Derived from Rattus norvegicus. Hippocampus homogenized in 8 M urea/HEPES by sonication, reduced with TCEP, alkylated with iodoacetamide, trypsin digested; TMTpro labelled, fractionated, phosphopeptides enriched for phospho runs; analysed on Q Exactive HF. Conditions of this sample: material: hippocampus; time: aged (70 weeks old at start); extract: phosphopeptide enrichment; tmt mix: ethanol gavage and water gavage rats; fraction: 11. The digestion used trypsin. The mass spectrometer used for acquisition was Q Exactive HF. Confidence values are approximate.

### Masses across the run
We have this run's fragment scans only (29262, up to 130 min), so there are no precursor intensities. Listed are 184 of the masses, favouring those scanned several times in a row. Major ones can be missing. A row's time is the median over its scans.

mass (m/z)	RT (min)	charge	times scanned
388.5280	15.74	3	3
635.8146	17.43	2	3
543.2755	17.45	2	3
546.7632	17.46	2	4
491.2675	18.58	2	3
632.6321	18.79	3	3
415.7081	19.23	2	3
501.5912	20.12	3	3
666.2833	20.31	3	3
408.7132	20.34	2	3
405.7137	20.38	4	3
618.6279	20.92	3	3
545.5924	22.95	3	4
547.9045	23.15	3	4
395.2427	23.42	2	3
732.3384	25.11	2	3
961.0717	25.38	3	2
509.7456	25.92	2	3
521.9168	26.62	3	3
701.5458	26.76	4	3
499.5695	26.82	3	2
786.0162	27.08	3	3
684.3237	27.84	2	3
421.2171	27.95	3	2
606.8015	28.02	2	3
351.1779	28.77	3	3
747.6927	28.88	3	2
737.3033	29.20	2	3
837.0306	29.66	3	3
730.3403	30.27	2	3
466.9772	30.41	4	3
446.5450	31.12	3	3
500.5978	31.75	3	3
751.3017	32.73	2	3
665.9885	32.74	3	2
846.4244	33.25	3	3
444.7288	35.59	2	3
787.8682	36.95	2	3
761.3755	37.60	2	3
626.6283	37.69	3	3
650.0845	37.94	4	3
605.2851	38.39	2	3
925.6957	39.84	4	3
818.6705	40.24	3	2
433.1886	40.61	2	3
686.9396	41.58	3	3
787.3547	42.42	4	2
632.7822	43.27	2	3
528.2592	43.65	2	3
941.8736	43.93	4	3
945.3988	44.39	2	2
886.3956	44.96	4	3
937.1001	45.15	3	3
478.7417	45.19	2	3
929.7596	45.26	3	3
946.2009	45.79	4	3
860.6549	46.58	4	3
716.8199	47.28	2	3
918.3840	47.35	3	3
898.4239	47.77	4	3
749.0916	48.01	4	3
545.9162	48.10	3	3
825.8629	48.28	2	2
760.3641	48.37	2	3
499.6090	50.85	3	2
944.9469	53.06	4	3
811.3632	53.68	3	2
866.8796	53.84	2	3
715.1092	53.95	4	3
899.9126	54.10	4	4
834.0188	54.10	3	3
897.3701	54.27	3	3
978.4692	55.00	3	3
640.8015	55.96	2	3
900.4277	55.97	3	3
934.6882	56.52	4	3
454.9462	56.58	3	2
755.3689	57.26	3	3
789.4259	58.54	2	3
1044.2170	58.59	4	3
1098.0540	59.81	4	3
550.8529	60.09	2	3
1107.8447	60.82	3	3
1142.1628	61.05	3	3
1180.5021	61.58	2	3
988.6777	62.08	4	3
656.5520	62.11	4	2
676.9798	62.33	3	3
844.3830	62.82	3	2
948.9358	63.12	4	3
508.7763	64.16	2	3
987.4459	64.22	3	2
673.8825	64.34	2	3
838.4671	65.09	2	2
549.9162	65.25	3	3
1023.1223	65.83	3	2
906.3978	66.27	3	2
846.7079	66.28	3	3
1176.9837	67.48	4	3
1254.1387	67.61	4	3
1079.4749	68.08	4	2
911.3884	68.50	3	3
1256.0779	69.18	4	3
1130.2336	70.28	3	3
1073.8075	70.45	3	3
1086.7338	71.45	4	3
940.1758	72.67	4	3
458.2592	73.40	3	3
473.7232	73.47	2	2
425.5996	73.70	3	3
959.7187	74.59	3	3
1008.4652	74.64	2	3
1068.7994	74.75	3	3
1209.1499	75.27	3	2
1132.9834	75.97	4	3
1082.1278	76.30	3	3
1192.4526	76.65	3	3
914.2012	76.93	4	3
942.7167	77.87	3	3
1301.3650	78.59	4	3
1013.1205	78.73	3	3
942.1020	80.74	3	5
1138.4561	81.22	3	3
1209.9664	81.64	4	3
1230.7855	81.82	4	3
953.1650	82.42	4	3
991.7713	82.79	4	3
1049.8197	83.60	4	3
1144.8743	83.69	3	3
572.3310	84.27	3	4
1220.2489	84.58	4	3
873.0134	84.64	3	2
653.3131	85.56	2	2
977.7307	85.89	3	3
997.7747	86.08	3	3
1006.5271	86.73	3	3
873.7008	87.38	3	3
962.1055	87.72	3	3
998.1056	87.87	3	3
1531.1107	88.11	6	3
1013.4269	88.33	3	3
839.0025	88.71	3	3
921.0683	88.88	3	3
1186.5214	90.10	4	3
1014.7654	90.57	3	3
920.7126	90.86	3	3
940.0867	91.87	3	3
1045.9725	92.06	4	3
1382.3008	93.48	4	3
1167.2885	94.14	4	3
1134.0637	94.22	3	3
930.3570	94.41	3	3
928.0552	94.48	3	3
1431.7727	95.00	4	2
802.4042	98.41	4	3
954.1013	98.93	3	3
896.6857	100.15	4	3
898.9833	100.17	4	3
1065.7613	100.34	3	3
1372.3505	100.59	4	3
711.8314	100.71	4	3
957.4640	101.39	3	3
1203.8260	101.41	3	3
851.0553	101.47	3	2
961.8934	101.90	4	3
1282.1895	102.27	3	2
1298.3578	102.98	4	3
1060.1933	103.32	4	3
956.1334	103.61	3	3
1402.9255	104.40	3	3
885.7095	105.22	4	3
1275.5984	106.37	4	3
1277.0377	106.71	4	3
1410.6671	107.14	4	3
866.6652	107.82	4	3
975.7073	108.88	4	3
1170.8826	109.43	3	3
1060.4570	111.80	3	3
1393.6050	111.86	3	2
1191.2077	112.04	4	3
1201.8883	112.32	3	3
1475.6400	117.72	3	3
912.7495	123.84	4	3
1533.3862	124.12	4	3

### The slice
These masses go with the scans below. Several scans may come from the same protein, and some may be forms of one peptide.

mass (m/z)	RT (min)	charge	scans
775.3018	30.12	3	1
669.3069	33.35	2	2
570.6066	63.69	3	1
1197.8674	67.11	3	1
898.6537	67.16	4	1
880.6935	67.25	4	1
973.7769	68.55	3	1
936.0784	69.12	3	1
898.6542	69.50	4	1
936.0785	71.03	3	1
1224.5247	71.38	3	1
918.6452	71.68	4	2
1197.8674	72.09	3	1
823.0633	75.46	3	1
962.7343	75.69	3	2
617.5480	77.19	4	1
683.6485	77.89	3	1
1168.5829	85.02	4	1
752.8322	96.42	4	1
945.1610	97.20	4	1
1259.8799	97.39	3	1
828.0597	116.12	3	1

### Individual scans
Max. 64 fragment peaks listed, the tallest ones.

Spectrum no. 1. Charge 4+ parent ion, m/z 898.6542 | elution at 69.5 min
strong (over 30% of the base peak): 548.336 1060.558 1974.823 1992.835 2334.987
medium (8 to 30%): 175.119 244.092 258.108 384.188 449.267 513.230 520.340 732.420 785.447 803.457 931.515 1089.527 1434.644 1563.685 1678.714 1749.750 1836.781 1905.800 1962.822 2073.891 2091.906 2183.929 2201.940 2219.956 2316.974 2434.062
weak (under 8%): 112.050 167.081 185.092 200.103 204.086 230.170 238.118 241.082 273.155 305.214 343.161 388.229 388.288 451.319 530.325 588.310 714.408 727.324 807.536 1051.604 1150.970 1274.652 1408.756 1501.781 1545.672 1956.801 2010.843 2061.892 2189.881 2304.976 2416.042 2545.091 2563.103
Rank 1: (tmtpro)-GSVPSAQEVDQVSS(ph)SADETEDERSEAENVR (likely, 65%); else (tmtpro)-GSVPSAQEVDQVSSS(ph)ADETEDERSEAENVR (unlikely, 25%); else (tmtpro)-GSVPSAQEVDQVS(ph)SSADETEDERSEAENVR (unlikely, 10%)
The peaks do not settle the modification site.
Source protein: BTB/POZ domain-containing protein 8 (Btbd8, D4A0X3)
Fragment assignments under the best match: 175.12 (y1 +R), 388.23 (y3 +NV), 588.31 (y5 +AE), 1089.53 (y9), 1434.64 (y12 +TED), 1563.69 (y13 +E), 1678.71 (y14 +D), 1749.75 (y15 +A), 1836.78 (y16 +S), 2189.88 (y19 +VSS(ph)), 449.27 (b2 +(tmtpro)-GS), 548.34 (b3 +V), 732.42 (b5 +PS), 803.46 (b6 +A), 931.52 (b7 +Q), 1060.56 (b8 +E), 1274.65 (b10 +VD), 1501.78 (b12 +QV), 1545.67 (y13-H2O), 1905.80 (y17-H3PO4), 1992.84 (y18-H3PO4), 2091.91 (y19-H3PO4), 2219.96 (y20-H3PO4), 1150.97 (y20-NH3²⁺), 2334.99 (y21-H3PO4), 2434.06 (y22-H3PO4), 2563.10 (y23-H3PO4), 530.33 (b3-H2O), 714.41 (b5-H2O), 785.45 (b6-H2O), 520.34 (a3), 167.08 (int PS-H2O), 185.09 (int PS), 200.10 (int AQ), 244.09 (int DQ), 258.11 (int QE), 343.16 (int VDQ), 384.19 (int PSAQ), 513.23 (int PSAQE), 305.21 (intact tag)

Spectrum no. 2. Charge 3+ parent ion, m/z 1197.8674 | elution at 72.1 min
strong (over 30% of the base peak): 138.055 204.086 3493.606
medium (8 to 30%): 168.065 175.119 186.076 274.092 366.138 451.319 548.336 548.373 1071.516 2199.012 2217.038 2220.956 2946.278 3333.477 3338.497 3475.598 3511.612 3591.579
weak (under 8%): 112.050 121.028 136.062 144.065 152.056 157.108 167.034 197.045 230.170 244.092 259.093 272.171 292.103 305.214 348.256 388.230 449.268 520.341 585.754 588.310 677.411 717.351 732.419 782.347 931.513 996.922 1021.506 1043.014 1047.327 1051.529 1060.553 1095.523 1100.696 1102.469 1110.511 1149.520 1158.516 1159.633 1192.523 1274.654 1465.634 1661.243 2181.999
Rank 1: (tmtpro)-GSVPSAQEVDQVSS(ph)SADETEDERSEAENVR (unlikely, 25%); else (tmtpro)-GSVPSAQEVDQVS(ph)SSADETEDERSEAENVR (unlikely, 25%); else (tmtpro)-GSVPSAQEVDQVSSS(ph)ADETEDERSEAENVR (unlikely, 20%); else (tmtpro)-GSVPSAQEVDQVSSSADETEDERS(ph)EAENVR (unlikely, 15%)
The peaks do not settle the modification site.
Source protein: BTB/POZ domain-containing protein 8 (Btbd8, D4A0X3)
Fragment assignments under the best match: 175.12 (y1 +R), 388.23 (y3 +NV), 588.31 (y5 +AE), 717.35 (y6 +E), 782.35 (y13²⁺), 449.27 (b2 +(tmtpro)-GS), 548.34 (b3 +V), 732.42 (b5 +PS), 931.51 (b7 +AQ), 1060.55 (b8 +E), 1159.63 (b9 +V), 1274.65 (b10 +D), 157.11 (y1-H2O), 1071.52 (y9-H2O), 996.92 (y18-H3PO4²⁺), 2946.28 (y27-H3PO4), 520.34 (a3), 3591.58 (parent), 305.21 (intact tag)

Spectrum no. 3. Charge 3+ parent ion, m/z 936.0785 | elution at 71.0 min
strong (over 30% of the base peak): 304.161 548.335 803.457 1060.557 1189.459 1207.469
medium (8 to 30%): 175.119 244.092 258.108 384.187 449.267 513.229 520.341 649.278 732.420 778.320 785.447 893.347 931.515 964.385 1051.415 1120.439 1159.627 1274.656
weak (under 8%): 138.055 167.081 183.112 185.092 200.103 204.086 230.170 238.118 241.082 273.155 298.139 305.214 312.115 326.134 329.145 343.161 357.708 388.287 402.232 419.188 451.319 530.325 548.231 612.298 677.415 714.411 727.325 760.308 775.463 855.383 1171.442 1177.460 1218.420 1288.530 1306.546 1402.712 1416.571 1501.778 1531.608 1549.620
Rank 1: (tmtpro)-GSVPSAQEVDQVSS(ph)SADETEDER (probable, 95%)
Source protein: BTB/POZ domain-containing protein 8 (Btbd8, D4A0X3)
Fragment assignments: 175.12 (y1 +R), 304.16 (y2 +E), 419.19 (y3 +D), 548.23 (y4 +E), 649.28 (y5 +T), 778.32 (y6 +E), 893.35 (y7 +D), 964.39 (y8 +A), 1051.42 (y9 +S), 1218.42 (y10 +S(ph)), 449.27 (b2 +(tmtpro)-GS), 548.34 (b3 +V), 732.42 (b5 +PS), 803.46 (b6 +A), 931.52 (b7 +Q), 1060.56 (b8 +E), 1159.63 (b9 +V), 1274.66 (b10 +D), 1402.71 (b11 +Q), 1501.78 (b12 +V), 760.31 (y6-H2O), 1120.44 (y10-H3PO4), 1207.47 (y11-H3PO4), 1306.55 (y12-H3PO4), 1549.62 (y14-H3PO4), 530.33 (b3-H2O), 714.41 (b5-H2O), 785.45 (b6-H2O), 520.34 (a3), 775.46 (a6), 167.08 (int PS-H2O), 185.09 (int PS), 200.10 (int AQ), 244.09 (int DQ), 258.11 (int QE), 329.15 (int AQE), 343.16 (int VDQ), 384.19 (int PSAQ), 513.23 (int PSAQE), 612.30 (int PSAQEV), 305.21 (intact tag)

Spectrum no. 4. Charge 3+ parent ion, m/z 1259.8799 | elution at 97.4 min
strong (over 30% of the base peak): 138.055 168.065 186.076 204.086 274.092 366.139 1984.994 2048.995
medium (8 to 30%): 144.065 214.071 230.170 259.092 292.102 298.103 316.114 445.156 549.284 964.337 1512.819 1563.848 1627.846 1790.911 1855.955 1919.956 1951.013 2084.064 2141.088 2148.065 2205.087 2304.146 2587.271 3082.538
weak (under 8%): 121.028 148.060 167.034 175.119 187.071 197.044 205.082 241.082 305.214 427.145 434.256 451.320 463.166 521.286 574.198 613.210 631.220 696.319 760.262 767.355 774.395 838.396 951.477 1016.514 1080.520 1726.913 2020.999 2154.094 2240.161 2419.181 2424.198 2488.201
Rank 1: (tmtpro)-EDM(ox)AALEK(tmtpro)DYEEVGVDS(ph)VEGEGEEEGEE (confident, 99%)
Source protein: Tubulin alpha-1A chain (Tuba1a, P68370) (or a close relative)
Fragment assignments: 148.06 (y1 +E), 463.17 (y4 +EGE), 964.34 (y9), 434.26 (b1 +(tmtpro)-E), 549.28 (b2 +D), 696.32 (b3 +M(ox)), 767.36 (b4 +A), 838.40 (b5 +A), 951.48 (b6 +L), 1080.52 (b7 +E), 1512.82 (b8 +K(tmtpro)), 1627.85 (b9 +D), 1790.91 (b10 +Y), 1919.96 (b11 +E), 2049.00 (b12 +E), 2148.07 (b13 +V), 2205.09 (b14 +G), 2304.15 (b15 +V), 2419.18 (b16 +D), 259.09 (y2-H2O), 316.11 (y3-H2O), 445.16 (y4-H2O), 574.20 (y5-H2O), 760.26 (y7-H2O), 774.40 (b5-CH4SO), 1016.51 (b7-CH4SO), 1563.85 (b9-CH4SO), 1726.91 (b10-CH4SO), 1855.96 (b11-CH4SO), 1984.99 (b12-CH4SO), 2084.06 (b13-CH4SO), 2141.09 (b14-CH4SO), 2240.16 (b15-CH4SO), 2488.20 (b17-H3PO4), 2587.27 (b18-H3PO4), 521.29 (a2), 2021.00 (a12), 305.21 (intact tag)

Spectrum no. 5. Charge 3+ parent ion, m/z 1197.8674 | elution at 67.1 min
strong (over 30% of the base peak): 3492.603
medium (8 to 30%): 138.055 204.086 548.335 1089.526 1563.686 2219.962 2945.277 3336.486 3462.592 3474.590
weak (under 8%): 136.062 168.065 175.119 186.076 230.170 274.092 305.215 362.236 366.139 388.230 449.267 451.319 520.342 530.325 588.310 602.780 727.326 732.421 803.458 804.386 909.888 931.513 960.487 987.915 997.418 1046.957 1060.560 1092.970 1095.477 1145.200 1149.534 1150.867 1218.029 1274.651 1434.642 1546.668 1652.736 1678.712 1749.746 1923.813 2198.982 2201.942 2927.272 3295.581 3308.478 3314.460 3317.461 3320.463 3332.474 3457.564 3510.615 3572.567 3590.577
Compared with scan 3, this peptide measures about 785.37 Da heavier. Shared peaks include scan 3's b2, b3, b5, b6, b7, b8, b10 and y1. Moved by the same mass: scan 3's y2 to 1089.53 (y9 here), y5 to 1434.64 (y12 here), y6 to 1563.69 (y13 here), y7 to 1678.71 (y14 here), y8 to 1749.75 (y15 here).
Rank 1: (tmtpro)-GSVPSAQEVDQVSSS(ph)ADETEDERSEAENVR (possible, 60%); else (tmtpro)-GSVPSAQEVDQVS(ph)SSADETEDERSEAENVR (unlikely, 35%)
The peaks do not settle the modification site.
Source protein: BTB/POZ domain-containing protein 8 (Btbd8, D4A0X3)
Fragment assignments under the best match: 175.12 (y1 +R), 388.23 (y3 +NV), 588.31 (y5 +AE), 804.39 (y7 +SE), 960.49 (y8 +R), 1089.53 (y9 +E), 602.78 (y10²⁺ +D), 1434.64 (y12 +TE), 1563.69 (y13 +E), 1678.71 (y14 +D), 1749.75 (y15 +A), 362.24 (b1 +(tmtpro)-G), 449.27 (b2 +S), 548.34 (b3 +V), 732.42 (b5 +PS), 803.46 (b6 +A), 931.51 (b7 +Q), 1060.56 (b8 +E), 1274.65 (b10 +VD), 1546.67 (y13-NH3), 909.89 (y16-H3PO4²⁺), 2219.96 (y20-H3PO4), 530.33 (b3-H2O), 520.34 (a3), 305.22 (intact tag)

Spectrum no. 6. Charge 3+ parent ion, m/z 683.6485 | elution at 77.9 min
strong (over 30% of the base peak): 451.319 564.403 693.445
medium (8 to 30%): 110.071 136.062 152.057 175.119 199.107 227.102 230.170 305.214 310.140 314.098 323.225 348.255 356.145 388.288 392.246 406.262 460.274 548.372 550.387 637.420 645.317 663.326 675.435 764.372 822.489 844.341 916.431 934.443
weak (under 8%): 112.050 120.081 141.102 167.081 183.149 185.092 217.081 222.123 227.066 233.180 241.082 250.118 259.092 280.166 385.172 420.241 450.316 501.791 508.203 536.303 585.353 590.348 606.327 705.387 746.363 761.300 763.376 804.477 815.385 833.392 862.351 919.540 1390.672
Rank 1: (tmtpro)-SSS(ph)DTST(ph)PEELK(tmtpro) (possible, 45%); else (tmtpro)-SS(ph)SDTST(ph)PEELK(tmtpro) (possible, 40%)
The peaks do not settle the modification site.
Source protein: BTB/POZ domain-containing protein 8 (Btbd8, D4A0X3)
Fragment assignments under the best match: 451.32 (y1 +K(tmtpro)), 564.40 (y2 +L), 693.45 (y3 +E), 822.49 (y4 +E), 919.54 (y5 +P), 460.27 (y5²⁺), 392.25 (b1 +(tmtpro)-S), 761.30 (b4 +SS(ph)D), 862.35 (b5 +T), 675.44 (y3-H2O), 804.48 (y4-H2O), 501.79 (y6-H3PO4²⁺), 663.33 (b4-H3PO4), 764.37 (b5-H3PO4), 844.34 (b5-H2O), 356.15 (int PEE), 305.21 (intact tag)

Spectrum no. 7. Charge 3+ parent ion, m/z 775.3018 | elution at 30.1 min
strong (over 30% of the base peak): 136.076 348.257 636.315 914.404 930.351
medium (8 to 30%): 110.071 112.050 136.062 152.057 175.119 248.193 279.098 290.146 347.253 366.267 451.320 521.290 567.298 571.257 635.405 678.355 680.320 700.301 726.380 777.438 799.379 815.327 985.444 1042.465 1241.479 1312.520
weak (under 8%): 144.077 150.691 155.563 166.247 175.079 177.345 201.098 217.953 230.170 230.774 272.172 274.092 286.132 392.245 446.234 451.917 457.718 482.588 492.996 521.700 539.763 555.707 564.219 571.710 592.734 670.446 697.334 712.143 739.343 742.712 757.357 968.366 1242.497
Rank 1: (tmtpro)-SEDYDAGGS(ph)QDDEGSHDR (confident, 99%)
Source protein: BTB/POZ domain-containing protein 8 (Btbd8, D4A0X3)
Fragment assignments: 175.12 (y1 +R), 290.15 (y2 +D), 571.26 (y5 +GSH), 286.13 (y5²⁺), 700.30 (y6 +E), 815.33 (y7 +D), 930.35 (y8 +D), 392.25 (b1 +(tmtpro)-S), 521.29 (b2 +E), 636.32 (b3 +D), 799.38 (b4 +Y), 914.40 (b5 +D), 985.44 (b6 +A), 1042.47 (b7 +G), 564.22 (y10-H3PO4²⁺), 592.73 (y11-H3PO4²⁺), 1241.48 (y12-H3PO4), 1312.52 (y13-H3PO4), 279.10 (int DY), 110.07 (imm(H)), 136.08 (imm(Y))

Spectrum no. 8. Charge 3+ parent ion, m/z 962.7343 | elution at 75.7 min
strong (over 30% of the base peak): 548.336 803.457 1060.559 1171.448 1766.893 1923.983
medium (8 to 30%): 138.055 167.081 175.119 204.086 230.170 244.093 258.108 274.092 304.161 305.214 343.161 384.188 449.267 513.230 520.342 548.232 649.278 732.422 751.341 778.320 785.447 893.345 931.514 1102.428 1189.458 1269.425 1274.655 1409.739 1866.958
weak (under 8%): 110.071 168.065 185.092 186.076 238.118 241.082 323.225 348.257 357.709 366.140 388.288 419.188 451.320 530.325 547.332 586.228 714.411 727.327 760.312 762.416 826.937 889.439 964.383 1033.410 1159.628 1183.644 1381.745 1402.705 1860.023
Compared with scan 3, the neutral mass is about 79.97 Da heavier. Recurring here: that scan's y1, y2, y3, y4, y5, y6, y7 and y8.
Rank 1: (tmtpro)-GSVPSAQEVDQVSS(ph)S(ph)ADETEDER (possible, 60%); else (tmtpro)-GSVPSAQEVDQVS(ph)SS(ph)ADETEDER (unlikely, 35%); else (tmtpro)-GSVPSAQEVDQVS(ph)S(ph)SADETEDER (unlikely, 5%)
The peaks do not settle the modification site.
Source protein: BTB/POZ domain-containing protein 8 (Btbd8, D4A0X3)
Fragment assignments under the best match: 175.12 (y1 +R), 304.16 (y2 +E), 419.19 (y3 +D), 548.23 (y4 +E), 649.28 (y5 +T), 778.32 (y6 +E), 893.35 (y7 +D), 964.38 (y8 +A), 449.27 (b2 +(tmtpro)-GS), 548.34 (b3 +V), 732.42 (b5 +PS), 803.46 (b6 +A), 931.51 (b7 +Q), 1060.56 (b8 +E), 1159.63 (b9 +V), 1274.66 (b10 +D), 1402.71 (b11 +Q), 760.31 (y6-H2O), 1033.41 (y9-H3PO4), 530.33 (b3-H2O), 714.41 (b5-H2O), 785.45 (b6-H2O), 520.34 (a3), 167.08 (int PS-H2O), 185.09 (int PS), 244.09 (int DQ), 258.11 (int QE), 343.16 (int VDQ), 384.19 (int PSAQ), 513.23 (int PSAQE), 305.21 (intact tag)

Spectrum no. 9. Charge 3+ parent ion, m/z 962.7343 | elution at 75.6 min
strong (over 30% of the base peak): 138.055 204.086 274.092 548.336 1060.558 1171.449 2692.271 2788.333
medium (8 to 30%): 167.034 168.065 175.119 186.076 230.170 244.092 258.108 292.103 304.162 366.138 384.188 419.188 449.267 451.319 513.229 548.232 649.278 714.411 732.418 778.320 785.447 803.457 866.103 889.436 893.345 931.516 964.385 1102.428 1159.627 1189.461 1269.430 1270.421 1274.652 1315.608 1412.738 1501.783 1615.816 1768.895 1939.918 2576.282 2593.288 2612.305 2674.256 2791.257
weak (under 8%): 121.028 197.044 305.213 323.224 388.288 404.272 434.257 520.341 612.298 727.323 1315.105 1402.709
Rank 1: (tmtpro)-GSVPSAQEVDQVSS(ph)S(ph)ADETEDER (possible, 50%); else (tmtpro)-GSVPSAQEVDQVS(ph)SS(ph)ADETEDER (unlikely, 30%); else (tmtpro)-GSVPSAQEVDQVS(ph)S(ph)SADETEDER (unlikely, 20%)
The peaks do not settle the modification site.
Source protein: BTB/POZ domain-containing protein 8 (Btbd8, D4A0X3)
Fragment assignments under the best match: 175.12 (y1 +R), 304.16 (y2 +E), 419.19 (y3 +D), 548.23 (y4 +E), 649.28 (y5 +T), 778.32 (y6 +E), 893.35 (y7 +D), 964.39 (y8 +A), 449.27 (b2 +(tmtpro)-GS), 548.34 (b3 +V), 732.42 (b5 +PS), 803.46 (b6 +A), 931.52 (b7 +Q), 1060.56 (b8 +E), 1159.63 (b9 +V), 1274.65 (b10 +D), 1402.71 (b11 +Q), 1501.78 (b12 +V), 714.41 (b5-H2O), 785.45 (b6-H2O), 520.34 (a3), 384.19 (int PSAQ), 513.23 (int PSAQE), 612.30 (int PSAQEV), 305.21 (intact tag)

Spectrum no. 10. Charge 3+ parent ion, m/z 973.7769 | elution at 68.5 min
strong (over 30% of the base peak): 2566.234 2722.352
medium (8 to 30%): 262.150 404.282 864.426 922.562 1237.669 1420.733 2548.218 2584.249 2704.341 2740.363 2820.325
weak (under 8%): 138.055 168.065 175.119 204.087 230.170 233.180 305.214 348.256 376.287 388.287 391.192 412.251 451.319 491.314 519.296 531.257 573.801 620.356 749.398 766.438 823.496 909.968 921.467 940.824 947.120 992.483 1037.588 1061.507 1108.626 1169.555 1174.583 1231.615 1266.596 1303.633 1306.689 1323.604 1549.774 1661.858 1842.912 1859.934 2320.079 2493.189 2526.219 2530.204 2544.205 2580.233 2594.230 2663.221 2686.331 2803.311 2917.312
Rank 1: (tmtpro)-VSEEDQS(ph)LENS(ph)EADVK(tmtpro)ESR (confident, 99%)
Source protein: ATP-binding cassette sub-family A member 2 (Abca2, Q9ESR9)
Fragment assignments: 175.12 (y1 +R), 262.15 (y2 +S), 391.19 (y3 +E), 823.50 (y4 +K(tmtpro)), 412.25 (y4²⁺), 922.56 (y5 +V), 1037.59 (y6 +D), 519.30 (y6²⁺), 1108.63 (y7 +A), 1237.67 (y8 +E), 404.28 (b1 +(tmtpro)-V), 491.31 (b2 +S), 620.36 (b3 +E), 749.40 (b4 +E), 864.43 (b5 +D), 992.48 (b6 +Q), 1306.69 (y9-H3PO4), 1420.73 (y10-H3PO4), 1549.77 (y11-H3PO4), 1061.51 (b7-H3PO4), 1174.58 (b8-H3PO4), 1303.63 (b9-H3PO4), 376.29 (a1), 305.21 (intact tag)

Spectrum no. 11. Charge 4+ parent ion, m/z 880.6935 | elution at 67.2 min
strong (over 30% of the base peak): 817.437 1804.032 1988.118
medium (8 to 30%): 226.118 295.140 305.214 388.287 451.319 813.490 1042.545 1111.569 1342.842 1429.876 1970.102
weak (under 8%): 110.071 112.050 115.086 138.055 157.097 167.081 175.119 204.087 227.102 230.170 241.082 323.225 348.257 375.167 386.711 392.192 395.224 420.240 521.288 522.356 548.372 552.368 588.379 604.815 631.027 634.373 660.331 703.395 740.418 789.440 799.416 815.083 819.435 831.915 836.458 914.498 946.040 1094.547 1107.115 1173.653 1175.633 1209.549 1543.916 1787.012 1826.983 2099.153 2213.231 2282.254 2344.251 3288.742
Rank 1: (tmtpro)-DTLS(ph)NPQS(ph)PQPSPYNSPK(tmtpro)PQHK(tmtpro) (confident, 99%)
Source protein: HECT-type E3 ubiquitin transferase (Nedd4l, A0A0G2JUY1)
Fragment assignments: 451.32 (y1 +K(tmtpro)), 588.38 (y2 +H), 813.49 (y4 +PQ), 1342.84 (y6 +PK(tmtpro)), 1429.88 (y7 +S), 1543.92 (y8 +N), 1804.03 (y10 +PY), 946.04 (y11²⁺ +S), 631.03 (y11³⁺), 1988.12 (y12 +P), 2213.23 (y14 +PQ), 1107.12 (y14²⁺), 420.24 (b1 +(tmtpro)-D), 521.29 (b2 +T), 634.37 (b3 +L), 1787.01 (y10-NH3), 1970.10 (y12-H2O), 2099.15 (y13-NH3), 2282.25 (y15-H3PO4), 703.40 (b4-H3PO4), 817.44 (b5-H3PO4), 1042.55 (b7-H3PO4), 1209.55 (b8-H3PO4), 226.12 (int PQ), 375.17 (int PYN), 110.07 (imm(H)), 305.21 (intact tag)

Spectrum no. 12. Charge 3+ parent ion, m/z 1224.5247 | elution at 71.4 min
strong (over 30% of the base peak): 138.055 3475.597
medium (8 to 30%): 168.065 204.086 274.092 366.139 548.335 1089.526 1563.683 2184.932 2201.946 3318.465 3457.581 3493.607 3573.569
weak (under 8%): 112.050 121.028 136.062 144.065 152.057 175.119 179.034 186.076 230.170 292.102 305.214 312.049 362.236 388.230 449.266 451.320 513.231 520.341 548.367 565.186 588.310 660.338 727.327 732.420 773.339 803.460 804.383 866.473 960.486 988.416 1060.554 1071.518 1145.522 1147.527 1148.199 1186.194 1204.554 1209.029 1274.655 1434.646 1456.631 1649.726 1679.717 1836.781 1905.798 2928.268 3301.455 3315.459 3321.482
Against scan 3, this peptide measures about 865.34 Da heavier. Shared peaks include that scan's b2, b3, b5, b6, b8, b10 and y1.
Rank 1: (tmtpro)-GSVPSAQEVDQVS(ph)S(ph)SADETEDERSEAENVR (probable, 85%); else (tmtpro)-GSVPSAQEVDQVS(ph)SS(ph)ADETEDERSEAENVR (unlikely, 10%)
The peaks do not settle the modification site.
Source protein: BTB/POZ domain-containing protein 8 (Btbd8, D4A0X3)
Fragment assignments under the best match: 175.12 (y1 +R), 388.23 (y3 +NV), 588.31 (y5 +AE), 804.38 (y7 +SE), 960.49 (y8 +R), 1089.53 (y9 +E), 1204.55 (y10 +D), 1434.65 (y12 +TE), 1563.68 (y13 +E), 1836.78 (y16 +SAD), 362.24 (b1 +(tmtpro)-G), 449.27 (b2 +S), 548.34 (b3 +V), 732.42 (b5 +PS), 803.46 (b6 +A), 1060.55 (b8 +QE), 1274.66 (b10 +VD), 1071.52 (y9-H2O), 773.34 (y13-H2O²⁺), 1905.80 (b15-NH3), 520.34 (a3), 513.23 (int PSAQE), 305.21 (intact tag)

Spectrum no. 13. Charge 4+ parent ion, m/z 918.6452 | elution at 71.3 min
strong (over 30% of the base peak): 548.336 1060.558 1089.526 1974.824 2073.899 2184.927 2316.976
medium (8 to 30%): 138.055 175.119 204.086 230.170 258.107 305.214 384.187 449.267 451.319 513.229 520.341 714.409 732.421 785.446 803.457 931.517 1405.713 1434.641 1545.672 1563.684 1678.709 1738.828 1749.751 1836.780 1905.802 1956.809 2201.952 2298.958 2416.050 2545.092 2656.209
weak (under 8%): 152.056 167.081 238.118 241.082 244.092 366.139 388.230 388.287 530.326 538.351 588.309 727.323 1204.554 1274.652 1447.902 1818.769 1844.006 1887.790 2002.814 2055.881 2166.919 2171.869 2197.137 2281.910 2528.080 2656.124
Rank 1: (tmtpro)-GSVPSAQEVDQVS(ph)SS(ph)ADETEDERSEAENVR (possible, 45%); else (tmtpro)-GSVPSAQEVDQVS(ph)S(ph)SADETEDERSEAENVR (possible, 40%); else (tmtpro)-GSVPSAQEVDQVSS(ph)S(ph)ADETEDERSEAENVR (unlikely, 10%)
The peaks do not settle the modification site.
Source protein: BTB/POZ domain-containing protein 8 (Btbd8, D4A0X3)
Fragment assignments under the best match: 175.12 (y1 +R), 388.23 (y3 +NV), 588.31 (y5 +AE), 1089.53 (y9), 1204.55 (y10 +D), 1434.64 (y12 +TE), 1563.68 (y13 +E), 1678.71 (y14 +D), 1749.75 (y15 +A), 449.27 (b2 +(tmtpro)-GS), 548.34 (b3 +V), 732.42 (b5 +PS), 803.46 (b6 +A), 931.52 (b7 +Q), 1060.56 (b8 +E), 1274.65 (b10 +VD), 1545.67 (y13-H2O), 1818.77 (y16-H3PO4), 2171.87 (y19-H3PO4), 530.33 (b3-H2O), 714.41 (b5-H2O), 785.45 (b6-H2O), 520.34 (a3), 244.09 (int DQ), 258.11 (int QE), 384.19 (int PSAQ), 513.23 (int PSAQE), 305.21 (intact tag)

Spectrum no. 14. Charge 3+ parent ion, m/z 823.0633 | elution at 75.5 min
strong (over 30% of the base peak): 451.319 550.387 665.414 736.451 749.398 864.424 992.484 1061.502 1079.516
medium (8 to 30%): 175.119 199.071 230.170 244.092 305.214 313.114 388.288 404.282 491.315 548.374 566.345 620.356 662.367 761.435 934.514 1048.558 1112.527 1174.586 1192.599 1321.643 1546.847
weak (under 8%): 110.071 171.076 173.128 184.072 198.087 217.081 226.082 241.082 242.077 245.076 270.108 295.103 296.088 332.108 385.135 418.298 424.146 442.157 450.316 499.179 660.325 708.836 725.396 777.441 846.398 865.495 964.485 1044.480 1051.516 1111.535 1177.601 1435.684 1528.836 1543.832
Relative to scan 10, the neutral mass is about 452.14 Da lighter. The peaks in common include that scan's b1, b2, b3, b4, b5 and b6.
Rank 1: (tmtpro)-VSEEDQSLENS(ph)EADVK(tmtpro) (confident, 99%)
Source protein: ATP-binding cassette sub-family A member 2 (Abca2, Q9ESR9)
Fragment assignments: 451.32 (y1 +K(tmtpro)), 550.39 (y2 +V), 665.41 (y3 +D), 736.45 (y4 +A), 865.50 (y5 +E), 404.28 (b1 +(tmtpro)-V), 491.32 (b2 +S), 620.36 (b3 +E), 749.40 (b4 +E), 864.42 (b5 +D), 992.48 (b6 +Q), 1079.52 (b7 +S), 1192.60 (b8 +L), 1321.64 (b9 +E), 1435.68 (b10 +N), 934.51 (y6-H3PO4), 1048.56 (y7-H3PO4), 1177.60 (y8-H3PO4), 1061.50 (b7-H2O), 1174.59 (b8-H2O), 964.49 (a6), 1051.52 (a7), 199.07 (int SE-H2O), 217.08 (int SE), 244.09 (int DQ), 245.08 (int ED), 305.21 (intact tag)

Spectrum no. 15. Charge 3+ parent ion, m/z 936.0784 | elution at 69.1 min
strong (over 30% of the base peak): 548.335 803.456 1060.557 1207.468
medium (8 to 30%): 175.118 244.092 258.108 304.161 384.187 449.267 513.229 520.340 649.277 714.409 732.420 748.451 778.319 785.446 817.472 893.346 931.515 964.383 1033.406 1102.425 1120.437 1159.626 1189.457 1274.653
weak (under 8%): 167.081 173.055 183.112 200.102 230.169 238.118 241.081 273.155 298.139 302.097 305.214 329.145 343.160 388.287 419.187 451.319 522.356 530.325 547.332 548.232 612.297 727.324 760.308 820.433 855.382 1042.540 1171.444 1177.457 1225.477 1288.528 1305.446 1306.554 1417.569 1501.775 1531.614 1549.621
The same precursor as scan 3, but 2 min earlier. A modification may sit on another residue here, which would move the fragments between the two sites. Recurring here: that scan's y1, y2, y3, y4, y5, y6, y7 and y8.
Rank 1: (tmtpro)-GSVPSAQEVDQVSSS(ph)ADETEDER (probable, 90%); else (tmtpro)-GSVPSAQEVDQVSS(ph)SADETEDER (unlikely, 10%)
The peaks do not settle the modification site.
Source protein: BTB/POZ domain-containing protein 8 (Btbd8, D4A0X3)
Fragment assignments under the best match: 175.12 (y1 +R), 304.16 (y2 +E), 419.19 (y3 +D), 548.23 (y4 +E), 649.28 (y5 +T), 778.32 (y6 +E), 893.35 (y7 +D), 964.38 (y8 +A), 1305.45 (y11 +SSS(ph)), 449.27 (b2 +(tmtpro)-GS), 548.34 (b3 +V), 732.42 (b5 +PS), 803.46 (b6 +A), 931.52 (b7 +Q), 1060.56 (b8 +E), 1159.63 (b9 +V), 1274.65 (b10 +D), 1501.78 (b12 +QV), 760.31 (y6-H2O), 1033.41 (y9-H3PO4), 1120.44 (y10-H3PO4), 1207.47 (y11-H3PO4), 1549.62 (y14-H3PO4), 530.33 (b3-H2O), 714.41 (b5-H2O), 785.45 (b6-H2O), 1042.54 (b8-H2O), 520.34 (a3), 200.10 (int AQ), 244.09 (int DQ), 258.11 (int QE), 329.15 (int AQE), 343.16 (int VDQ), 384.19 (int PSAQ), 513.23 (int PSAQE), 612.30 (int PSAQEV), 305.21 (intact tag)

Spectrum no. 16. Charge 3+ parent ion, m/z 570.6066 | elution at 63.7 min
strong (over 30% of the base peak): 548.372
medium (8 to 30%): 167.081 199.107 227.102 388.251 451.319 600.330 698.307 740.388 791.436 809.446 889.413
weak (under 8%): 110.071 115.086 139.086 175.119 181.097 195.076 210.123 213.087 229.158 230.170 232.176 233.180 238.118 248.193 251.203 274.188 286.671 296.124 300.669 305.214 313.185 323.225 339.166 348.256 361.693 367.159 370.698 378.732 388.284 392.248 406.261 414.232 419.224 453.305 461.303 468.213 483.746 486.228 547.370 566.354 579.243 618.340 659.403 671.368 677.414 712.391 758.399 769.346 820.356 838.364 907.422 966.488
Rank 1: (tmtpro)-T(ph)PDAS(ph)PEPK(tmtpro) (confident, 99%)
Source protein: 26S proteasome non-ATPase regulatory subunit 1 (Psmd1, O88761)
Fragment assignments: 451.32 (y1 +K(tmtpro)), 548.37 (y2 +P), 677.41 (y3 +E), 486.23 (b1 +(tmtpro)-T(ph)), 698.31 (b3 +PD), 769.35 (b4 +A), 659.40 (y3-H2O), 378.73 (y4-H2O²⁺), 600.33 (b3-H3PO4), 671.37 (b4-H3PO4), 838.36 (b5-H3PO4), 199.11 (int PE-CO), 213.09 (int PD), 227.10 (int PE), 305.21 (intact tag)

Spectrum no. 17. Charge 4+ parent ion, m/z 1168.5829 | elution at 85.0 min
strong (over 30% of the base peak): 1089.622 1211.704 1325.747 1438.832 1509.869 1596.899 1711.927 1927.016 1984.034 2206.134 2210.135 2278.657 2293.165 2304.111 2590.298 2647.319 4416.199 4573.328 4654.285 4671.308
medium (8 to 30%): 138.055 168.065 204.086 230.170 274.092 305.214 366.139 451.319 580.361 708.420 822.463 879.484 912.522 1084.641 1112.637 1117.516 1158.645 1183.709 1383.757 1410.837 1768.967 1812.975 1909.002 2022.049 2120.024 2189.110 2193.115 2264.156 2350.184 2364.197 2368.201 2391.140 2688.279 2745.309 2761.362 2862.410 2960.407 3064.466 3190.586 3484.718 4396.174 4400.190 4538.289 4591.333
Rank 1: (tmtpro)-QRPPESLVNLASDTNGPEASPSPC(cam)RPQPQS(ph)PLGNQEK(tmtpro) (confident, 98%)
Source protein: BTB/POZ domain-containing protein 8 (Btbd8, D4A0X3)
Fragment assignments: 451.32 (y1 +K(tmtpro)), 580.36 (y2 +E), 708.42 (y3 +Q), 822.46 (y4 +N), 879.48 (y5 +G), 1089.62 (y7 +PL), 2120.02 (y15), 2304.11 (y17 +PS), 2391.14 (y18 +S), 2688.28 (y21 +PEA), 2745.31 (y22 +G), 2960.41 (y24 +TN), 912.52 (b5), 1112.64 (b7 +SL), 1211.70 (b8 +V), 1325.75 (b9 +N), 1438.83 (b10 +L), 1509.87 (b11 +A), 1596.90 (b12 +S), 1711.93 (b13 +D), 1812.98 (b14 +T), 1927.02 (b15 +N), 1984.03 (b16 +G), 2210.14 (b18 +PE), 2368.20 (b20 +AS), 3190.59 (b27), 1158.65 (y8-H3PO4), 1383.76 (y10-H3PO4), 2022.05 (y15-H3PO4), 2206.13 (y17-H3PO4), 2293.17 (y18-H3PO4), 2364.20 (y19-H3PO4), 2590.30 (y21-H3PO4), 2647.32 (y22-H3PO4), 2761.36 (y23-H3PO4), 2862.41 (y24-H3PO4), 3064.47 (y26-H3PO4), 1909.00 (b15-H2O), 2193.12 (b18-NH3), 2264.16 (b19-NH3), 2350.18 (b20-H2O), 3484.72 (b30-H3PO4), 1084.64 (a7), 1183.71 (a8), 1410.84 (a10), 4671.31 (parent), 305.21 (intact tag)

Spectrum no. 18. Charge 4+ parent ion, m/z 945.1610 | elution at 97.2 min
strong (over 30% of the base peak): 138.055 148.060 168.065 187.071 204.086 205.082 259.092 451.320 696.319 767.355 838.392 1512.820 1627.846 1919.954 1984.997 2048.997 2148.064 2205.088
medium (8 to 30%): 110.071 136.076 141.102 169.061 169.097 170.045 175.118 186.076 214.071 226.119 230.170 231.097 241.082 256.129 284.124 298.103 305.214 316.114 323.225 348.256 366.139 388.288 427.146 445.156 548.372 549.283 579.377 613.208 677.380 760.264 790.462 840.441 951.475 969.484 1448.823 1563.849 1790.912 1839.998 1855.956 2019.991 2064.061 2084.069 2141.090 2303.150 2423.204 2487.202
Same neutral mass as scan 4, in a different charge state and at about the same time. Recurring here: scan 4's b8, b9, b10, b11, b12, b13, b14 and y1.
Rank 1: (tmtpro)-EDM(ox)AALEK(tmtpro)DYEEVGVDS(ph)VEGEGEEEGEE (probable, 90%)
Source protein: Tubulin alpha-1A chain (Tuba1a, P68370) (or a close relative)
Fragment assignments: 148.06 (y1 +E), 549.28 (b2 +(tmtpro)-ED), 696.32 (b3 +M(ox)), 767.36 (b4 +A), 838.39 (b5 +A), 951.48 (b6 +L), 1512.82 (b8 +EK(tmtpro)), 1627.85 (b9 +D), 1790.91 (b10 +Y), 1919.95 (b11 +E), 2049.00 (b12 +E), 2148.06 (b13 +V), 2205.09 (b14 +G), 259.09 (y2-H2O), 316.11 (y3-H2O), 445.16 (y4-H2O), 760.26 (y7-H2O), 1448.82 (b8-CH4SO), 1563.85 (b9-CH4SO), 1855.96 (b11-CH4SO), 1985.00 (b12-CH4SO), 2084.07 (b13-CH4SO), 2141.09 (b14-CH4SO), 169.06 (int EG-H2O), 187.07 (int EG), 677.38 (int EK(tmtpro)D), 790.46 (int LEK(tmtpro)D), 840.44 (int EK(tmtpro)DY), 136.08 (imm(Y)), 305.21 (intact tag)

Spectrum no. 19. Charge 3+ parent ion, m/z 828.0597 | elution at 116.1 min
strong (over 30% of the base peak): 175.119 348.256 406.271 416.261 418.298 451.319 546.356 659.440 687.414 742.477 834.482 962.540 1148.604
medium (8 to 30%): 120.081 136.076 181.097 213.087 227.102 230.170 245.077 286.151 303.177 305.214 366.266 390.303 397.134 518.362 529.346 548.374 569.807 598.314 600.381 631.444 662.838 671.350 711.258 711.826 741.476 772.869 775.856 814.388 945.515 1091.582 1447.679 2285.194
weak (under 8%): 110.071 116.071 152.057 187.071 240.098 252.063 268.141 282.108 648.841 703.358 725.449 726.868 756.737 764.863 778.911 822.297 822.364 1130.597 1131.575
Rank 1: (tmtpro)-LQIT(ph)PDS(ph)N(deam)GEQFSALIQR (probable, 90%)
Source protein: HECT-type E3 ubiquitin transferase (Nedd4l, A0A0G2JUY1)
Fragment assignments: 175.12 (y1 +R), 303.18 (y2 +Q), 416.26 (y3 +I), 529.35 (y4 +L), 600.38 (y5 +A), 687.41 (y6 +S), 834.48 (y7 +F), 962.54 (y8 +Q), 1091.58 (y9 +E), 1148.60 (y10 +G), 418.30 (b1 +(tmtpro)-L), 546.36 (b2 +Q), 659.44 (b3 +I), 286.15 (y2-NH3), 945.52 (y8-NH3), 1130.60 (y10-H2O), 1131.58 (y10-NH3), 1447.68 (y13-H3PO4), 772.87 (y14-H3PO4²⁺), 742.48 (b4-H3PO4), 390.30 (a1), 518.36 (a2), 631.44 (a3), 187.07 (int GE), 213.09 (int PD), 120.08 (imm(F)), 305.21 (intact tag)

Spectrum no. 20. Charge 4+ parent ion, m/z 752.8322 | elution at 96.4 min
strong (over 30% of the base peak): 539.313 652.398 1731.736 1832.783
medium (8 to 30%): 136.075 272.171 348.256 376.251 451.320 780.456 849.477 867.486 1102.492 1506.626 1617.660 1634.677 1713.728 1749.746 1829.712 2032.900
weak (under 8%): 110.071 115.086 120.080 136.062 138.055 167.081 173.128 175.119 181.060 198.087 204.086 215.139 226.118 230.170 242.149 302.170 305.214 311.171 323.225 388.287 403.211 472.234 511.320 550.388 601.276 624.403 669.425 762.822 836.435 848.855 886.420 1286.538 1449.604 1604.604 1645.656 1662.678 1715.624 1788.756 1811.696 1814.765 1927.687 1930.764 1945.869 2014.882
Rank 1: (tmtpro)-AYLQSIT(ph)PQGYSDSEERES(ph)MPR (likely, 80%); else (tmtpro)-AYLQSITPQGYS(ph)DSEERES(ph)MPR (unlikely, 10%)
The peaks do not settle the modification site.
Source protein: Zinc finger E-box binding homeobox 2 (Zeb2, A0A8I6GES1)
Fragment assignments under the best match: 175.12 (y1 +R), 272.17 (y2 +P), 403.21 (y3 +M), 376.25 (b1 +(tmtpro)-A), 539.31 (b2 +Y), 652.40 (b3 +L), 780.46 (b4 +Q), 867.49 (b5 +S), 472.23 (y4-H3PO4), 601.28 (y5-H3PO4), 886.42 (y7-H3PO4), 1102.49 (y9-H3PO4), 1604.60 (y13-H2O), 762.82 (y13-H3PO4²⁺), 1749.75 (y15-H3PO4), 1829.71 (y15-H2O), 1930.76 (y16-H3PO4), 849.48 (b5-H2O), 348.26 (a1), 511.32 (a2), 624.40 (a3), 226.12 (int PQ), 242.15 (int LQ), 136.08 (imm(Y)), 305.21 (intact tag)

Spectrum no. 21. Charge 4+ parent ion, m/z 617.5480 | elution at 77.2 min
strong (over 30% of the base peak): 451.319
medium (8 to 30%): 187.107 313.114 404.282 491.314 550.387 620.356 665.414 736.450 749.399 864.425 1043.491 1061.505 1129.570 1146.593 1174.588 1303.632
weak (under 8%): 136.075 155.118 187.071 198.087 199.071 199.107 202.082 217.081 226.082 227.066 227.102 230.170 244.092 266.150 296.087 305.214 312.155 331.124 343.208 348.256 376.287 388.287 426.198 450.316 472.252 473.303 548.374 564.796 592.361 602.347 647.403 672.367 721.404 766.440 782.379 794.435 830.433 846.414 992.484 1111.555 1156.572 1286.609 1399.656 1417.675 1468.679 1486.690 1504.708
The same neutral mass as scan 14, at another charge, but 2 min later. A modification may sit on another residue here, which would move the fragments between the two sites. Shared peaks include scan 14's b3, b4, b5, b6, y1, y2, y3 and y4.
Rank 1: (tmtpro)-VSEEDQS(ph)LENSEADVK(tmtpro) (confident, 98%)
Source protein: ATP-binding cassette sub-family A member 2 (Abca2, Q9ESR9)
Fragment assignments: 451.32 (y1 +K(tmtpro)), 550.39 (y2 +V), 665.41 (y3 +D), 736.45 (y4 +A), 404.28 (b1 +(tmtpro)-V), 491.31 (b2 +S), 620.36 (b3 +E), 749.40 (b4 +E), 864.43 (b5 +D), 992.48 (b6 +Q), 647.40 (y3-H2O), 473.30 (b2-H2O), 602.35 (b3-H2O), 846.41 (b5-H2O), 1061.51 (b7-H3PO4), 1174.59 (b8-H3PO4), 1303.63 (b9-H3PO4), 1417.68 (b10-H3PO4), 1504.71 (b11-H3PO4), 376.29 (a1), 592.36 (a3), 721.40 (a4), 187.07 (int AD), 199.07 (int SE-H2O), 202.08 (int NS), 217.08 (int SE), 244.09 (int DQ), 313.11 (int ENS-H2O), 331.12 (int ENS), 305.21 (intact tag)

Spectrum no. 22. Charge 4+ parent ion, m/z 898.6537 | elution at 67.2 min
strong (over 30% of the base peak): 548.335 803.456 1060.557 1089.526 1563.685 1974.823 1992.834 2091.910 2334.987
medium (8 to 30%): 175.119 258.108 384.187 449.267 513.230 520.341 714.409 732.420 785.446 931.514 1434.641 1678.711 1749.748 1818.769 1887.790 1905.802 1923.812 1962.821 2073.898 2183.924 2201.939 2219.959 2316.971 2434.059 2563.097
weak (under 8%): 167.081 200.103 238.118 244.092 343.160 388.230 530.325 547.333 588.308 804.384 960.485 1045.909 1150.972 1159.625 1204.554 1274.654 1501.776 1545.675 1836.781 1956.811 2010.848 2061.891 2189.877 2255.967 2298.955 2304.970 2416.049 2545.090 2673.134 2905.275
Rank 1: (tmtpro)-GSVPSAQEVDQVSSS(ph)ADETEDERSEAENVR (possible, 40%); else (tmtpro)-GSVPSAQEVDQVSS(ph)SADETEDERSEAENVR (unlikely, 35%); else (tmtpro)-GSVPSAQEVDQVS(ph)SSADETEDERSEAENVR (unlikely, 20%)
The peaks do not settle the modification site.
Source protein: BTB/POZ domain-containing protein 8 (Btbd8, D4A0X3)
Fragment assignments under the best match: 175.12 (y1 +R), 388.23 (y3 +NV), 588.31 (y5 +AE), 804.38 (y7 +SE), 960.49 (y8 +R), 1089.53 (y9 +E), 1204.55 (y10 +D), 1434.64 (y12 +TE), 1563.69 (y13 +E), 1678.71 (y14 +D), 1749.75 (y15 +A), 1045.91 (y18²⁺ +SSS(ph)), 2189.88 (y19 +V), 449.27 (b2 +(tmtpro)-GS), 548.34 (b3 +V), 732.42 (b5 +PS), 803.46 (b6 +A), 931.51 (b7 +Q), 1060.56 (b8 +E), 1159.63 (b9 +V), 1274.65 (b10 +D), 1501.78 (b12 +QV), 1545.68 (y13-H2O), 1818.77 (y16-H3PO4), 1905.80 (y17-H3PO4), 1992.83 (y18-H3PO4), 2091.91 (y19-H3PO4), 2219.96 (y20-H3PO4), 2334.99 (y21-H3PO4), 2434.06 (y22-H3PO4), 2563.10 (y23-H3PO4), 530.33 (b3-H2O), 714.41 (b5-H2O), 785.45 (b6-H2O), 520.34 (a3), 200.10 (int AQ), 244.09 (int DQ), 258.11 (int QE), 343.16 (int VDQ), 384.19 (int PSAQ), 513.23 (int PSAQE)

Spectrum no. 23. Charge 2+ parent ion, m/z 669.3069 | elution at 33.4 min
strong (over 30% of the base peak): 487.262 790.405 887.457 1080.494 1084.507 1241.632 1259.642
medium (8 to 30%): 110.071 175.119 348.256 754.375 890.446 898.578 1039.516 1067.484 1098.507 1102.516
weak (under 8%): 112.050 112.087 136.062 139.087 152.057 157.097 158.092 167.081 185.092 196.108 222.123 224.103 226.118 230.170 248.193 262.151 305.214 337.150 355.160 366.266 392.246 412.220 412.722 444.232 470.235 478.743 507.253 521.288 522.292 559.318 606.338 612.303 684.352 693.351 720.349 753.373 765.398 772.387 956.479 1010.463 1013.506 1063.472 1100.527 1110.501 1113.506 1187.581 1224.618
Rank 1: (tmtpro)-SEYS(ph)PQSR (probable, 90%)
Source protein: Zinc finger protein 318 (Zfp318, F1M0H0)
Fragment assignments: 175.12 (y1 +R), 262.15 (y2 +S), 487.26 (y4 +PQ), 392.25 (b1 +(tmtpro)-S), 521.29 (b2 +E), 684.35 (b3 +Y), 158.09 (y1-NH3), 470.24 (y4-NH3), 753.37 (b4-H3PO4), 112.09 (imm(R-NH3)), 305.21 (intact tag)

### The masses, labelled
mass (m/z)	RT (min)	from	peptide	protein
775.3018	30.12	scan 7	(tmtpro)-SEDYDAGGS(ph)QDDEGSHDR	Btbd8
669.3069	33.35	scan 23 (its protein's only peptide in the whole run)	(tmtpro)-SEYS(ph)PQSR	Zfp318 (rests on one peptide)
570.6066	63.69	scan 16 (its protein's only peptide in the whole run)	(tmtpro)-T(ph)PDAS(ph)PEPK(tmtpro)	Psmd1 (rests on one peptide)
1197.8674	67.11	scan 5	(tmtpro)-GSVPSAQEVDQVSSS(ph)ADETEDERSEAENVR (site uncertain)	Btbd8
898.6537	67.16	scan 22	(tmtpro)-GSVPSAQEVDQVSSS(ph)ADETEDERSEAENVR (site uncertain)	Btbd8
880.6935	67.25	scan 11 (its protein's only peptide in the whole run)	(tmtpro)-DTLS(ph)NPQS(ph)PQPSPYNSPK(tmtpro)PQHK(tmtpro)	Nedd4l (rests on one peptide)
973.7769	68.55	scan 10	(tmtpro)-VSEEDQS(ph)LENS(ph)EADVK(tmtpro)ESR	Abca2
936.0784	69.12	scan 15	(tmtpro)-GSVPSAQEVDQVSSS(ph)ADETEDER (site uncertain)	Btbd8
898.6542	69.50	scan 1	(tmtpro)-GSVPSAQEVDQVSS(ph)SADETEDERSEAENVR (site uncertain)	Btbd8
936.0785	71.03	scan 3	(tmtpro)-GSVPSAQEVDQVSS(ph)SADETEDER	Btbd8
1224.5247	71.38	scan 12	(tmtpro)-GSVPSAQEVDQVS(ph)S(ph)SADETEDERSEAENVR (site uncertain)	Btbd8
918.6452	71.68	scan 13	(tmtpro)-GSVPSAQEVDQVS(ph)SS(ph)ADETEDERSEAENVR (site uncertain)	Btbd8
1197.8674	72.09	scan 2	(tmtpro)-GSVPSAQEVDQVSS(ph)SADETEDERSEAENVR (site uncertain)	Btbd8
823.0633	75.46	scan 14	(tmtpro)-VSEEDQSLENS(ph)EADVK(tmtpro)	Abca2
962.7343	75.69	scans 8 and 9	(tmtpro)-GSVPSAQEVDQVSS(ph)S(ph)ADETEDER (site uncertain)	Btbd8
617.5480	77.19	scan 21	(tmtpro)-VSEEDQS(ph)LENSEADVK(tmtpro)	Abca2
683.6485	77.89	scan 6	(tmtpro)-SSS(ph)DTST(ph)PEELK(tmtpro) (site uncertain)	Btbd8
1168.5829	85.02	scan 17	(tmtpro)-QRPPESLVNLASDTNGPEASPSPC(cam)RPQPQS(ph)PLGNQEK(tmtpro)	Btbd8
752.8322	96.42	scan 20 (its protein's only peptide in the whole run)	(tmtpro)-AYLQSIT(ph)PQGYSDSEERES(ph)MPR (site uncertain)	Zeb2 (rests on one peptide)
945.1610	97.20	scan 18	(tmtpro)-EDM(ox)AALEK(tmtpro)DYEEVGVDS(ph)VEGEGEEEGEE	Tuba1a (or a close relative)
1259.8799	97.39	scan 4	(tmtpro)-EDM(ox)AALEK(tmtpro)DYEEVGVDS(ph)VEGEGEEEGEE	Tuba1a (or a close relative)
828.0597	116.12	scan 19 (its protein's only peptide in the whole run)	(tmtpro)-LQIT(ph)PDS(ph)N(deam)GEQFSALIQR	Nedd4l (rests on one peptide)

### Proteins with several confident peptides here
- Scans 1, 2, 3, 5, 6, 7, 8, 9, 12, 13, 15, 17 and 22: 5 peptides of BTB/POZ domain-containing protein 8 (Btbd8, D4A0X3). These scans cover residues 964-1000, 1224-1241, 1258-1269 and 1324-1353 of its 1749 residues.
- Scans 10, 14 and 21: 2 peptides of ATP-binding cassette sub-family A member 2 (Abca2, Q9ESR9). These scans cover residues 1321-1339 of its 2434 residues.
- Scans 11 and 19: 2 peptides of HECT-type E3 ubiquitin transferase (Nedd4l, A0A0G2JUY1). These scans cover residues 581-598 and 718-739 of its 1221 residues.